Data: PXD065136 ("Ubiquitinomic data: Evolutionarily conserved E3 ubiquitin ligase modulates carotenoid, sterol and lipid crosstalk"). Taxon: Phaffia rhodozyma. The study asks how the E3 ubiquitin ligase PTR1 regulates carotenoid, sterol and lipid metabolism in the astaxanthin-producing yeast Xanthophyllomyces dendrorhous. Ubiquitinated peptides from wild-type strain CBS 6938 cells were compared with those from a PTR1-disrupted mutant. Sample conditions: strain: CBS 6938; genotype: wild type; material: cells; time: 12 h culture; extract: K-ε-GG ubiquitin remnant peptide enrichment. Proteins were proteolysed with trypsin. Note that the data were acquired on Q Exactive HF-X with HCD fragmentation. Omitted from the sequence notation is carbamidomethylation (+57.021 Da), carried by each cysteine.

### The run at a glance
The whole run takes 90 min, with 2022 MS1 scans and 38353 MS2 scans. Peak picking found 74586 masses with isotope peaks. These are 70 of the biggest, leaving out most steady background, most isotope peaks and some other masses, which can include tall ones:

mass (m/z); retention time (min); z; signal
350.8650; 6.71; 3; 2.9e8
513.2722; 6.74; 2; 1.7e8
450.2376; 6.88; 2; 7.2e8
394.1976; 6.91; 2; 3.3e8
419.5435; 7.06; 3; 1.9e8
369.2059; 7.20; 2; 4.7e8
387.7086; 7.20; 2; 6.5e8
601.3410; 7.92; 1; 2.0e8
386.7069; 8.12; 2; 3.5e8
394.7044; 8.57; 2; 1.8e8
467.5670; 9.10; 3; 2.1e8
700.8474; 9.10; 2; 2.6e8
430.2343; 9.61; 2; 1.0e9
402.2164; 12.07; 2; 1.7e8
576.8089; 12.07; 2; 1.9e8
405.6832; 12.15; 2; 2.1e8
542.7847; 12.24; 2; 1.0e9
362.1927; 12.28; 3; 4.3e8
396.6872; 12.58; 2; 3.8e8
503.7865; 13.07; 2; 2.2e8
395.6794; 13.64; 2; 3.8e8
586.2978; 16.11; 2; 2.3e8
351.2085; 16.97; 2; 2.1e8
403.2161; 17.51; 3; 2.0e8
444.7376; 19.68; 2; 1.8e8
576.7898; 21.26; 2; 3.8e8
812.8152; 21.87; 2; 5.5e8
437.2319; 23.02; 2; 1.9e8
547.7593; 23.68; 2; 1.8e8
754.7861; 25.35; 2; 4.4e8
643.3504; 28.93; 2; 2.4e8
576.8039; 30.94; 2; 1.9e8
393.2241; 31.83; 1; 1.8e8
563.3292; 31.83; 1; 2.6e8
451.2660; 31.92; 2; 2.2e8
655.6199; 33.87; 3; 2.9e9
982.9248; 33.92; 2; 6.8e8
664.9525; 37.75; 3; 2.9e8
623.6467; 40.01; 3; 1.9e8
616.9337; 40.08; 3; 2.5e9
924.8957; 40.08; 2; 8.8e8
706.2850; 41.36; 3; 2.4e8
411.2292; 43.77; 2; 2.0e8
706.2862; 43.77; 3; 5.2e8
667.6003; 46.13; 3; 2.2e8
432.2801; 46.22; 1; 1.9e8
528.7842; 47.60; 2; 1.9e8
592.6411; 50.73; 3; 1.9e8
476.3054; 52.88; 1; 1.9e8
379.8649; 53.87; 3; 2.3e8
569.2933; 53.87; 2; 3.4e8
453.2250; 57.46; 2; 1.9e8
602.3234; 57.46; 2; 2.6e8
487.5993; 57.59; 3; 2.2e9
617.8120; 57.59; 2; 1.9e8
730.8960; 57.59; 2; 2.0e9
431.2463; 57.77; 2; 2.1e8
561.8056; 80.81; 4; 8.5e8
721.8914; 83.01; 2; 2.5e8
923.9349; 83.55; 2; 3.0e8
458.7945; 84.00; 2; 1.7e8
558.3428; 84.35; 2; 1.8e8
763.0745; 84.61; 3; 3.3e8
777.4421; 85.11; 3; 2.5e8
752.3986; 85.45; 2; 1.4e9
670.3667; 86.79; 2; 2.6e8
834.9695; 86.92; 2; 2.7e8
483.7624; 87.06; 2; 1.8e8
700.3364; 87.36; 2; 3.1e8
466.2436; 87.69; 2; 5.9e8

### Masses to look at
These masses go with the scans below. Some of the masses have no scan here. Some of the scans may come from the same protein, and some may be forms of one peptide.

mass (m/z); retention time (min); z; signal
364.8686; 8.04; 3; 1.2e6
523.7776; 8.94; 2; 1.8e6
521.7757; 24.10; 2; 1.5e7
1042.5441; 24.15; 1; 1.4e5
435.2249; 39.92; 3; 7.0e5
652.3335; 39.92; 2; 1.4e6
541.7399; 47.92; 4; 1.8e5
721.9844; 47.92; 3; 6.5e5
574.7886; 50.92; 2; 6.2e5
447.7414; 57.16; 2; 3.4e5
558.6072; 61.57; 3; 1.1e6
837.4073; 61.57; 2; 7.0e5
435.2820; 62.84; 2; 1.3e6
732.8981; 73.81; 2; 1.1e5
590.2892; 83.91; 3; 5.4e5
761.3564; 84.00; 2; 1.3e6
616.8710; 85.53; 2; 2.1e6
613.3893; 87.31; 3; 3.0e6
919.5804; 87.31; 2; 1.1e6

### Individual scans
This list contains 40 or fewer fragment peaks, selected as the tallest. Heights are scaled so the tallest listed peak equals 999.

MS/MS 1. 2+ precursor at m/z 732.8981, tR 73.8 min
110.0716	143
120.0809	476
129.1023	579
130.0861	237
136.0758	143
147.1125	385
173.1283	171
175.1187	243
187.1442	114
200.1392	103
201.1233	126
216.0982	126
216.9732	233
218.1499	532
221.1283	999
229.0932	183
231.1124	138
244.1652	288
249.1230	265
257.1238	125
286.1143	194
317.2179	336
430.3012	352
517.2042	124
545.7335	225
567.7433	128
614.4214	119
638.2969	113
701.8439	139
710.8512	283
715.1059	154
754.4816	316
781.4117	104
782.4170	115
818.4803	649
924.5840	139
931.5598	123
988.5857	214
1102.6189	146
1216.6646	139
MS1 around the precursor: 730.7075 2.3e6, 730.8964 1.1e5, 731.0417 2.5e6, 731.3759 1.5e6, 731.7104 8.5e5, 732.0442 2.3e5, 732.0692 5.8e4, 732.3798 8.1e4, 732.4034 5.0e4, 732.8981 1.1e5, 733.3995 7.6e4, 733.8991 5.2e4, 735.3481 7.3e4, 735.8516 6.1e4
Putative peptide: TFNNGIGM(ox)AIIVAK
Certainty: 0.99
Assigned peaks:
m/z 120.0809: F immonium
m/z 129.1023: y1-H2O
m/z 130.0861: y1-NH3
m/z 147.1125: y1
m/z 200.1392: y2-H2O
m/z 201.1233: y2-NH3
m/z 218.1499: y2
m/z 221.1283: a2
m/z 229.0932: internal-NN
m/z 231.1124: b2-H2O
m/z 249.1230: b2
m/z 286.1143: internal-NNG
m/z 317.2179: y3
m/z 430.3012: y4
m/z 517.2042: b5-NH3
m/z 614.4214: y6
m/z 754.4816: y8-CH4SO
m/z 818.4803: y8
m/z 924.5840: y10-CH4SO
m/z 931.5598: y9
m/z 988.5857: y10
m/z 1102.6189: y11
m/z 1216.6646: y12

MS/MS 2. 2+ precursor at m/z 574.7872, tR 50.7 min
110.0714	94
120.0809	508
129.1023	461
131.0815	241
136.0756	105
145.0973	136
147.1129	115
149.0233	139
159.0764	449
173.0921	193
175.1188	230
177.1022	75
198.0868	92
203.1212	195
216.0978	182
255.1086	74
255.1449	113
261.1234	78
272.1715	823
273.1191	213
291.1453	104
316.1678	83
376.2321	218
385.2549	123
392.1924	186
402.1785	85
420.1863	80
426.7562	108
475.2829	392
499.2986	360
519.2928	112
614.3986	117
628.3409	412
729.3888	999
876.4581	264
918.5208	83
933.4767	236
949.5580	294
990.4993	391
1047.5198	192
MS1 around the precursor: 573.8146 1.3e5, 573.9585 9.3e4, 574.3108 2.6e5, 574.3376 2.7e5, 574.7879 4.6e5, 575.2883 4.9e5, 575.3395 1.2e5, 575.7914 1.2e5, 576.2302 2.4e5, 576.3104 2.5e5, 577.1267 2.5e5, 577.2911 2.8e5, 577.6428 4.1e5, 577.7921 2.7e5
Putative peptide: TGGGFTENIPR
Certainty: 0.99
Assigned peaks:
m/z 120.0809: F immonium
m/z 131.0815: a2
m/z 159.0764: b2
m/z 175.1188: y1
m/z 198.0868: b3-H2O
m/z 216.0978: b3
m/z 255.1086: b4-H2O
m/z 255.1449: y2-NH3
m/z 272.1715: y2
m/z 273.1191: b4
m/z 385.2549: y3
m/z 392.1924: a5
m/z 402.1785: b5-H2O
m/z 420.1863: b5
m/z 499.2986: y4
m/z 628.3409: y5
m/z 729.3888: y6
m/z 876.4581: y7
m/z 933.4767: y8
m/z 990.4993: y9
m/z 1047.5198: y10

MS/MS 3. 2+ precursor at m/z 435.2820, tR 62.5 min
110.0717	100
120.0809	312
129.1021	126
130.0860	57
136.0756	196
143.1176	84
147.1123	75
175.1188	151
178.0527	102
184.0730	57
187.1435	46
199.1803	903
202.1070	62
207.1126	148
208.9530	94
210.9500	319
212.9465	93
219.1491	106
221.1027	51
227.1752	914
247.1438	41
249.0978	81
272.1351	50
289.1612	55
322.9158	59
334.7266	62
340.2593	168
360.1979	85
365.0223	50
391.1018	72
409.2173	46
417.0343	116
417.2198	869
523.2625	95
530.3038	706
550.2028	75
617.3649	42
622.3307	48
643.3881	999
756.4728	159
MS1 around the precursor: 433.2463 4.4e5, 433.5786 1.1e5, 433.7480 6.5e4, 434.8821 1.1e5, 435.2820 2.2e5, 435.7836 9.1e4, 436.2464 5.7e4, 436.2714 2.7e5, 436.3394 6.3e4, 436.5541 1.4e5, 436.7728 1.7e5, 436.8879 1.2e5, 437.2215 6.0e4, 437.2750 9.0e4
Putative peptide: ILLLGAGGR
Certainty: 0.99
Assigned peaks:
m/z 175.1188: y1
m/z 199.1803: a2
m/z 227.1752: b2
m/z 272.1351: y3-NH3
m/z 289.1612: y3
m/z 340.2593: b3
m/z 360.1979: y4
m/z 417.2198: y5
m/z 530.3038: y6
m/z 643.3881: y7
m/z 756.4728: y8

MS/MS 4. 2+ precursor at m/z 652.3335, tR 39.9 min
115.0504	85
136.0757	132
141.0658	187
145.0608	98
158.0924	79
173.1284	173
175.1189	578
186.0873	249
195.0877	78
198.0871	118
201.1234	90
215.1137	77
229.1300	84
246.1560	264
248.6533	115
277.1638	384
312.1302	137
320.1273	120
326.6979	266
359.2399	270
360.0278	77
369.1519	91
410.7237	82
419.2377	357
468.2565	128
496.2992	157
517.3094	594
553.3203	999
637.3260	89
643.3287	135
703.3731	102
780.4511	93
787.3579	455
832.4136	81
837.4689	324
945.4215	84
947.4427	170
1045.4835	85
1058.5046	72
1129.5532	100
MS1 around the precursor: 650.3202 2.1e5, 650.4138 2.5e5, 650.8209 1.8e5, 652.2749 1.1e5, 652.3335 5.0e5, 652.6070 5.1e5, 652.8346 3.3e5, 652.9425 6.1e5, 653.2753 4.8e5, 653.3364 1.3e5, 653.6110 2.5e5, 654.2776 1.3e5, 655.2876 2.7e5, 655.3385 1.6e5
Putative peptide: SLRDEADASLAR
Certainty: 0.99
Assigned peaks:
m/z 158.0924: y1-NH3
m/z 173.1284: a2
m/z 175.1189: y1
m/z 201.1234: b2
m/z 229.1300: y2-NH3
m/z 246.1560: y2
m/z 359.2399: y3
m/z 517.3094: y5
m/z 643.3287: precursor-H2O++
m/z 703.3731: y7
m/z 787.3579: b7
m/z 832.4136: y8
m/z 945.4215: b9
m/z 947.4427: y9
m/z 1058.5046: b10
m/z 1129.5532: b11

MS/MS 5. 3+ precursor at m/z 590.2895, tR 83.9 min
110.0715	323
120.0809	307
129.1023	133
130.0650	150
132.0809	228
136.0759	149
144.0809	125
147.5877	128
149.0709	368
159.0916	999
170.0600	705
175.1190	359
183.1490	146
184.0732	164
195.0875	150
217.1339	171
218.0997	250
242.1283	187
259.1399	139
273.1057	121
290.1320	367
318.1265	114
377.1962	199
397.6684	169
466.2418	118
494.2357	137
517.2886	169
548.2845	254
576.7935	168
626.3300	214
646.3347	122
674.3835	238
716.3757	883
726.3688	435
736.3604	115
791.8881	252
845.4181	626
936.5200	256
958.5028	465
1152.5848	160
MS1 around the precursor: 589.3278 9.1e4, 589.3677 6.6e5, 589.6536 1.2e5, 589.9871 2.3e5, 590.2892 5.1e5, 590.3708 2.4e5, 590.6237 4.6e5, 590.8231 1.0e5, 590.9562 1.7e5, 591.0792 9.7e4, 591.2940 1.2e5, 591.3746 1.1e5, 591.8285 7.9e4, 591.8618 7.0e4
Putative peptide: WMAEVGHIEPLEMAR
Certainty: 0.99
Assigned peaks:
m/z 110.0715: H immonium
m/z 159.0916: W immonium
m/z 175.1190: y1
m/z 195.0875: internal-GH
m/z 290.1320: a2
m/z 318.1265: b2
m/z 377.1962: y3
m/z 548.2845: y9++
m/z 576.7935: y10++
m/z 626.3300: y11++
m/z 716.3757: y6
m/z 726.3688: y13++
m/z 791.8881: y14++
m/z 845.4181: y7
m/z 958.5028: y8
m/z 1152.5848: y10

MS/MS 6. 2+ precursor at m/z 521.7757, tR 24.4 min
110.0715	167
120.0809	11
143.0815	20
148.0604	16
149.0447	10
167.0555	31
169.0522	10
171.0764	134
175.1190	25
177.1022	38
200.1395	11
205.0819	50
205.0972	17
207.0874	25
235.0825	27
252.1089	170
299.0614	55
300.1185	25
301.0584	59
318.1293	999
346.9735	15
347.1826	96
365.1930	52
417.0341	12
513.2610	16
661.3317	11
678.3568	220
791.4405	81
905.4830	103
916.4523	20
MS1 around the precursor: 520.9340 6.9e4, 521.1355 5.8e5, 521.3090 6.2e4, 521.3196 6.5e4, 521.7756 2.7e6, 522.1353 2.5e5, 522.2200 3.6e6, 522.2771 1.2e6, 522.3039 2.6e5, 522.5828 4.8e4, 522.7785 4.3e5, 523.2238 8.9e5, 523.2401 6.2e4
Putative peptide: HNIPTAAYR
Certainty: 0.99
Assigned peaks:
m/z 110.0715: H immonium
m/z 175.1190: y1
m/z 235.0825: b2-NH3
m/z 252.1089: b2
m/z 347.1826: b3-H2O
m/z 365.1930: b3
m/z 513.2610: precursor-NH3++
m/z 661.3317: y6-NH3
m/z 678.3568: y6
m/z 791.4405: y7
m/z 905.4830: y8

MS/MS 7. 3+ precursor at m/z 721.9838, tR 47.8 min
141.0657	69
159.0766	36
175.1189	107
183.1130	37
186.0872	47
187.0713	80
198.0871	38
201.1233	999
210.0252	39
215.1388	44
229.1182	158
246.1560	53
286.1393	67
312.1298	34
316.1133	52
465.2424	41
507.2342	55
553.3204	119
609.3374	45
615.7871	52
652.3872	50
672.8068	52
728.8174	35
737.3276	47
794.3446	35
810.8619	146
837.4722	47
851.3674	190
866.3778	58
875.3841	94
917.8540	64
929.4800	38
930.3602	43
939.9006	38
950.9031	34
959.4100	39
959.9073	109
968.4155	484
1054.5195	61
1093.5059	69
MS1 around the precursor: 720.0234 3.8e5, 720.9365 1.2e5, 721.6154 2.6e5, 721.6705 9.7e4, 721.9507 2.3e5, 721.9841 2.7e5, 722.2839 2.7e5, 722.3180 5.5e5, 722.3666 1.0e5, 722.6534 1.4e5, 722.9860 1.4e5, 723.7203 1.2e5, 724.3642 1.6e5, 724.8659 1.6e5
Putative peptide: DIGEEFENHK(gg)GASENMSR
Certainty: 0.99
Assigned peaks:
m/z 141.0657: internal-AS-H2O
m/z 159.0766: internal-AS
m/z 175.1189: y1
m/z 187.0713: internal-GE
m/z 201.1233: a2
m/z 229.1182: b2
m/z 286.1393: b3
m/z 316.1133: internal-GEE
m/z 507.2342: y4
m/z 615.7871: y10++
m/z 672.8068: y11++
m/z 728.8174: y12-NH3++
m/z 737.3276: y12++
m/z 794.3446: y7
m/z 810.8619: y13++
m/z 851.3674: y8
m/z 866.3778: y14-H2O++
m/z 875.3841: y14++
m/z 939.9006: y15++
m/z 959.4100: y16-H2O++
m/z 959.9073: y16-NH3++
m/z 968.4155: y16++
m/z 1093.5059: y9

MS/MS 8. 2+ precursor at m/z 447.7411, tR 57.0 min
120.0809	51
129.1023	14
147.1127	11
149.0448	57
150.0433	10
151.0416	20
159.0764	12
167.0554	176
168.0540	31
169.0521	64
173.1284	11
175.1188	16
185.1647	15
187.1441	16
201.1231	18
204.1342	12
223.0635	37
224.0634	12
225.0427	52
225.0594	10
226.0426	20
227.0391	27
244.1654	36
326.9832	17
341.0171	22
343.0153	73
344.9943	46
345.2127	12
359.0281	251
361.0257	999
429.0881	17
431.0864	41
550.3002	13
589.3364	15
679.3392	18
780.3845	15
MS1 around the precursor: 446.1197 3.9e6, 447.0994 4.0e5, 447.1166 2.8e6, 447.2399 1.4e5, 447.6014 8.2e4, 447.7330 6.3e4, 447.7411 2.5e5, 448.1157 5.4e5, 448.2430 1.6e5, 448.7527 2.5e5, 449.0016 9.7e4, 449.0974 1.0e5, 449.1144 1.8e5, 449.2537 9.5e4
Putative peptide: TGFMLTPK
Certainty: 0.85
Assigned peaks:
m/z 120.0809: F immonium
m/z 129.1023: y1-H2O
m/z 147.1127: y1
m/z 159.0764: b2
m/z 244.1654: y2
m/z 345.2127: y3
m/z 589.3364: y5

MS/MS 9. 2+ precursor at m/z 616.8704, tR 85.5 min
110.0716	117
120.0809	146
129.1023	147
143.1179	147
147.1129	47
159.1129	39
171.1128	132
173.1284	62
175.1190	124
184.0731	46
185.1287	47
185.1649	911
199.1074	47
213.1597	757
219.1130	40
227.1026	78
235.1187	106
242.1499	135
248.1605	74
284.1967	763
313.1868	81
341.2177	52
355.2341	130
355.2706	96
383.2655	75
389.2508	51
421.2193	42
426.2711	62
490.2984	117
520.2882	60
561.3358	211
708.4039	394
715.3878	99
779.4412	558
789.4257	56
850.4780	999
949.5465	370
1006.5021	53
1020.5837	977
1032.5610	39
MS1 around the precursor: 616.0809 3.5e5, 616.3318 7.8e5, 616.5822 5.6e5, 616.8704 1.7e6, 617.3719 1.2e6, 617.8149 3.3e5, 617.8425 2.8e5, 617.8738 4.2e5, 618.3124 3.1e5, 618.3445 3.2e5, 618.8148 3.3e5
Putative peptide: VIAVAAFATTLR
Certainty: 0.99
Assigned peaks:
m/z 120.0809: F immonium
m/z 143.1179: internal-AV-CO
m/z 171.1128: internal-AV
m/z 175.1190: y1
m/z 185.1287: internal-IA
m/z 185.1649: a2
m/z 213.1597: b2
m/z 219.1130: internal-AF
m/z 242.1499: internal-AVA
m/z 284.1967: b3
m/z 313.1868: internal-AVAA
m/z 355.2341: internal-IAVA
m/z 355.2706: a4
m/z 383.2655: b4
m/z 389.2508: y3
m/z 490.2984: y4
m/z 561.3358: y5
m/z 708.4039: y6
m/z 779.4412: y7
m/z 850.4780: y8
m/z 949.5465: y9
m/z 1020.5837: y10

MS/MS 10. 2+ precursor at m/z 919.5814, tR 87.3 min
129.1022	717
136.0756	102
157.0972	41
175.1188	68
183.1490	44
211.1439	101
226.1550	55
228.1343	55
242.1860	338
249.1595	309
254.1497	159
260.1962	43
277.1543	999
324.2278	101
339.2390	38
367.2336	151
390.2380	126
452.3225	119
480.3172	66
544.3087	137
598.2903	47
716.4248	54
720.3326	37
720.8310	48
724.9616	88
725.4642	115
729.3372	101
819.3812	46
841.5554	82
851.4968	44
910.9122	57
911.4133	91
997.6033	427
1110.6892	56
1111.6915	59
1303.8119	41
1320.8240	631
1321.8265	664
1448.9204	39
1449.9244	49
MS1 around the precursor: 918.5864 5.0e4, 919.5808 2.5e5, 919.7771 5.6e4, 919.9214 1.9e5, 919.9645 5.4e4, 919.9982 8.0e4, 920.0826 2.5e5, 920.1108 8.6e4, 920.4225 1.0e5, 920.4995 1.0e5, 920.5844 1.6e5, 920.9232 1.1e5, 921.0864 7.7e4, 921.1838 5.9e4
Putative peptide: IYIKPLLPAIQQSLLK
Certainty: 0.90
Assigned peaks:
m/z 129.1022: y1-H2O
m/z 136.0756: Y immonium
m/z 183.1490: internal-PL-CO
m/z 211.1439: internal-PL
m/z 226.1550: internal-KP
m/z 242.1860: y2-H2O
m/z 249.1595: a2
m/z 260.1962: y2
m/z 277.1543: b2
m/z 324.2278: internal-PLL
m/z 339.2390: internal-IKP
m/z 390.2380: b3
m/z 452.3225: internal-IKPL
m/z 716.4248: y6
m/z 724.9616: y13++
m/z 725.4642: y13++ isotope
m/z 841.5554: b7
m/z 997.6033: y9
m/z 1110.6892: y10
m/z 1111.6915: y10 isotope
m/z 1320.8240: y12
m/z 1321.8265: y12 isotope
m/z 1448.9204: y13
m/z 1449.9244: y13 isotope

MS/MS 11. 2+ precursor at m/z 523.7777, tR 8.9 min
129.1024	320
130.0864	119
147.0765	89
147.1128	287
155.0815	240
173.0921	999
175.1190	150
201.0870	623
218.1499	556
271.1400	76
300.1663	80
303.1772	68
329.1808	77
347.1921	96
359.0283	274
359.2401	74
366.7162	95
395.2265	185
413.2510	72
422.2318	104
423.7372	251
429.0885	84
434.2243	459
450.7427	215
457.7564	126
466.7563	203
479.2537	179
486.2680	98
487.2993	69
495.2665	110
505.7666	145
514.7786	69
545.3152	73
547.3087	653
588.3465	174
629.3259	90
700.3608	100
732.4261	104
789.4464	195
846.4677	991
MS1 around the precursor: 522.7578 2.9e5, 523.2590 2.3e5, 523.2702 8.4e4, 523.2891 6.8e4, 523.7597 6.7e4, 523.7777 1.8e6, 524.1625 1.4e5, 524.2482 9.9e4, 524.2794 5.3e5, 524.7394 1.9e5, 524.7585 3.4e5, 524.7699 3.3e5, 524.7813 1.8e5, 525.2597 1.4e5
Putative peptide: AEGK(gg)LSEAK
Certainty: 0.99
Assigned peaks:
m/z 129.1024: y1-H2O
m/z 130.0864: y1-NH3
m/z 147.1128: y1
m/z 173.0921: a2
m/z 201.0870: b2
m/z 218.1499: y2
m/z 300.1663: internal-GK(gg)
m/z 329.1808: y3-H2O
m/z 347.1921: y3
m/z 395.2265: y6++
m/z 413.2510: internal-GK(gg)L
m/z 423.7372: y7++
m/z 434.2243: y4
m/z 479.2537: y8-H2O++
m/z 547.3087: y5
m/z 700.3608: b6
m/z 789.4464: y6
m/z 846.4677: y7

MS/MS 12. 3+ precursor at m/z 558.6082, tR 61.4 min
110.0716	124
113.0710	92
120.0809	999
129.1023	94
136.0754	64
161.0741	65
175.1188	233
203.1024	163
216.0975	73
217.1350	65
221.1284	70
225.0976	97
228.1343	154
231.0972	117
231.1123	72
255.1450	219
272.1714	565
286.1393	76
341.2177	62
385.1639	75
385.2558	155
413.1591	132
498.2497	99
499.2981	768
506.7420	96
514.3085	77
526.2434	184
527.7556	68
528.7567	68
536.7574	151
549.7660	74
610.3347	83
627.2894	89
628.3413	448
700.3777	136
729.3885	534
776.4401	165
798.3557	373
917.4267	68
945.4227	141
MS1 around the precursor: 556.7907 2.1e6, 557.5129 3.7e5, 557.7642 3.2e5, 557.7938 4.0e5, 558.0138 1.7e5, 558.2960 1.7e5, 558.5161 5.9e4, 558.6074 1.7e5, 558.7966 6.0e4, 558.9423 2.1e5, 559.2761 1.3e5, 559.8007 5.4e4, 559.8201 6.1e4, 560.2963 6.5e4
Relative to scan 2, this peptide measures about 525.24 Da heavier. Shared peaks include that scan's y1, y2, y3, y4, y5 and y6. Shifted by that mass: that scan's b4 to 798.3557 (b9 here), b5 to 945.4227 (b10 here).
Putative peptide: GMSHITGGGFTENIPR
Certainty: 0.99
Assigned peaks:
m/z 110.0716: H immonium
m/z 120.0809: F immonium
m/z 161.0741: a2
m/z 175.1188: y1
m/z 203.1024: internal-TE-CO
m/z 216.0975: internal-TGG
m/z 225.0976: internal-SH
m/z 228.1343: internal-NI
m/z 231.0972: internal-TE
m/z 255.1450: y2-NH3
m/z 272.1714: y2
m/z 385.1639: a4
m/z 385.2558: y3
m/z 413.1591: b4
m/z 498.2497: a5
m/z 499.2981: y4
m/z 526.2434: b5
m/z 610.3347: y5-H2O
m/z 627.2894: b6
m/z 628.3413: y5
m/z 729.3885: y6
m/z 798.3557: b9
m/z 917.4267: a10
m/z 945.4227: b10

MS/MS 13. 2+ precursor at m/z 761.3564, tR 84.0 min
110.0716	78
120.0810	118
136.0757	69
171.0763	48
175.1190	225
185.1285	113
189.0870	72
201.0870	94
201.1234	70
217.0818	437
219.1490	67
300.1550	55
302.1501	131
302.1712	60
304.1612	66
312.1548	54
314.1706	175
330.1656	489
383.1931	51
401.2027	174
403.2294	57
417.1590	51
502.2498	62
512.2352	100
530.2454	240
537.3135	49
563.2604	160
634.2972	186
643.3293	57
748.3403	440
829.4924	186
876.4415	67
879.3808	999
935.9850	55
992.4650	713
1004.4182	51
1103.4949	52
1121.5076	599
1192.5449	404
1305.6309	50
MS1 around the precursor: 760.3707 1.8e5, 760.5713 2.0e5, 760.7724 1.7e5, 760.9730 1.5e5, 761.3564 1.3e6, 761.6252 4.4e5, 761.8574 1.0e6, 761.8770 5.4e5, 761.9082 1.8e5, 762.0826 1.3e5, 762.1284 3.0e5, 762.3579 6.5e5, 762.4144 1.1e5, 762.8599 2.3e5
Putative peptide: TDLAEIMNACVER
Certainty: 0.99
Assigned peaks:
m/z 175.1190: y1
m/z 185.1285: internal-LA
m/z 189.0870: a2
m/z 201.0870: internal-AE
m/z 217.0818: b2
m/z 300.1550: internal-DLA
m/z 302.1712: a3
m/z 304.1612: y2
m/z 312.1548: b3-H2O
m/z 314.1706: internal-LAE
m/z 330.1656: b3
m/z 383.1931: b4-H2O
m/z 401.2027: b4
m/z 403.2294: y3
m/z 502.2498: a5
m/z 512.2352: b5-H2O
m/z 530.2454: b5
m/z 563.2604: y4
m/z 634.2972: y5
m/z 643.3293: b6
m/z 748.3403: y6
m/z 879.3808: y7
m/z 992.4650: y8
m/z 1103.4949: y9-H2O
m/z 1121.5076: y9
m/z 1192.5449: y10
m/z 1305.6309: y11

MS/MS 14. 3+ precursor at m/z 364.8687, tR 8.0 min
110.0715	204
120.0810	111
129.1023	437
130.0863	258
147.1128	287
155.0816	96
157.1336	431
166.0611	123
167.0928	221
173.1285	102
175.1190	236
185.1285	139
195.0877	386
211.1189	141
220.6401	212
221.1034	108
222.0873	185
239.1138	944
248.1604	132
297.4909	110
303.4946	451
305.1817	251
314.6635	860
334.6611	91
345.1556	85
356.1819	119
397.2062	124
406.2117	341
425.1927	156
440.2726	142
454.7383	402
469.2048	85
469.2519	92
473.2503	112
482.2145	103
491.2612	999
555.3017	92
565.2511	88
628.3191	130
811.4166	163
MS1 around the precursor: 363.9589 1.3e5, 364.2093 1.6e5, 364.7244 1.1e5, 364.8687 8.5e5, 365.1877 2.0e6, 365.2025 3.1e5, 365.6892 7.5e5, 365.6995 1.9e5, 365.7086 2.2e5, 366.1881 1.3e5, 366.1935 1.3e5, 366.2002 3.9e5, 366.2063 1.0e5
Putative peptide: ALPGAQDHKR
Certainty: 0.99
Assigned peaks:
m/z 110.0715: H immonium
m/z 157.1336: a2
m/z 175.1190: y1
m/z 185.1285: b2
m/z 220.6401: y3++
m/z 303.4946: y8+++
m/z 397.2062: y7-H2O++
m/z 406.2117: y7++
m/z 440.2726: y3
m/z 454.7383: y8++
m/z 469.2048: internal-PGAQD
m/z 555.3017: y4
m/z 811.4166: y7

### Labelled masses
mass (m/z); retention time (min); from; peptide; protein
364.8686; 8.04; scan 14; ALPGAQDHKR; Aminoimidazole ribonucleotide synthetase (A0A0F7SFQ7)
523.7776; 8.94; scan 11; AEGK(gg)LSEAK; Actin filament-coating protein tropomyosin (A0A0F7SF62)
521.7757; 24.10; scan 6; HNIPTAAYR; Aminoimidazole ribonucleotide synthetase (A0A0F7SFQ7)
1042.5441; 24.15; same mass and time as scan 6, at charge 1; HNIPTAAYR; Aminoimidazole ribonucleotide synthetase (A0A0F7SFQ7)
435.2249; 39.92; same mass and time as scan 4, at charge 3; SLRDEADASLAR; Actin filament-coating protein tropomyosin (A0A0F7SF62)
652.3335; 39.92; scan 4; SLRDEADASLAR; Actin filament-coating protein tropomyosin (A0A0F7SF62)
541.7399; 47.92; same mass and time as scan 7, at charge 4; DIGEEFENHK(gg)GASENMSR; Actin filament-coating protein tropomyosin (A0A0F7SF62)
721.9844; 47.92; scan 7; DIGEEFENHK(gg)GASENMSR; Actin filament-coating protein tropomyosin (A0A0F7SF62)
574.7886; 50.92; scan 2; TGGGFTENIPR; Aminoimidazole ribonucleotide synthetase (A0A0F7SFQ7)
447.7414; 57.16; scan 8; TGFMLTPK; Aminoimidazole ribonucleotide synthetase (A0A0F7SFQ7)
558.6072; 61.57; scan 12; GMSHITGGGFTENIPR; Aminoimidazole ribonucleotide synthetase (A0A0F7SFQ7)
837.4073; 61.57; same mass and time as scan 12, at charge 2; GMSHITGGGFTENIPR; Aminoimidazole ribonucleotide synthetase (A0A0F7SFQ7)
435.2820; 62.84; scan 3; ILLLGAGGR; Aminoimidazole ribonucleotide synthetase (A0A0F7SFQ7)
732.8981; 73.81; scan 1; TFNNGIGM(ox)AIIVAK; Aminoimidazole ribonucleotide synthetase (A0A0F7SFQ7)
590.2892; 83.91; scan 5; WMAEVGHIEPLEMAR; Aminoimidazole ribonucleotide synthetase (A0A0F7SFQ7)
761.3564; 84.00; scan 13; TDLAEIMNACVER; Aminoimidazole ribonucleotide synthetase (A0A0F7SFQ7)
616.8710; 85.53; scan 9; VIAVAAFATTLR; Aminoimidazole ribonucleotide synthetase (A0A0F7SFQ7)
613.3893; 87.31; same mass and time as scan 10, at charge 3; IYIKPLLPAIQQSLLK; Aminoimidazole ribonucleotide synthetase (A0A0F7SFQ7)
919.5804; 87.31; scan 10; IYIKPLLPAIQQSLLK; Aminoimidazole ribonucleotide synthetase (A0A0F7SFQ7)

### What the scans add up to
- Scans 1, 2, 3, 5, 6, 8, 9, 10, 12, 13 and 14: 11 peptides of Aminoimidazole ribonucleotide synthetase (A0A0F7SFQ7, Phaffia rhodozyma). These scans cover residues 8-16, 122-130, 217-226, 280-287, 314-326, 390-401, 666-697 and 720-748 of its 787 residues.
- Scans 4, 7 and 11: 3 peptides of Actin filament-coating protein tropomyosin (A0A0F7SF62, Phaffia rhodozyma). These scans cover residues 10-21 and 60-86 of its 161 residues.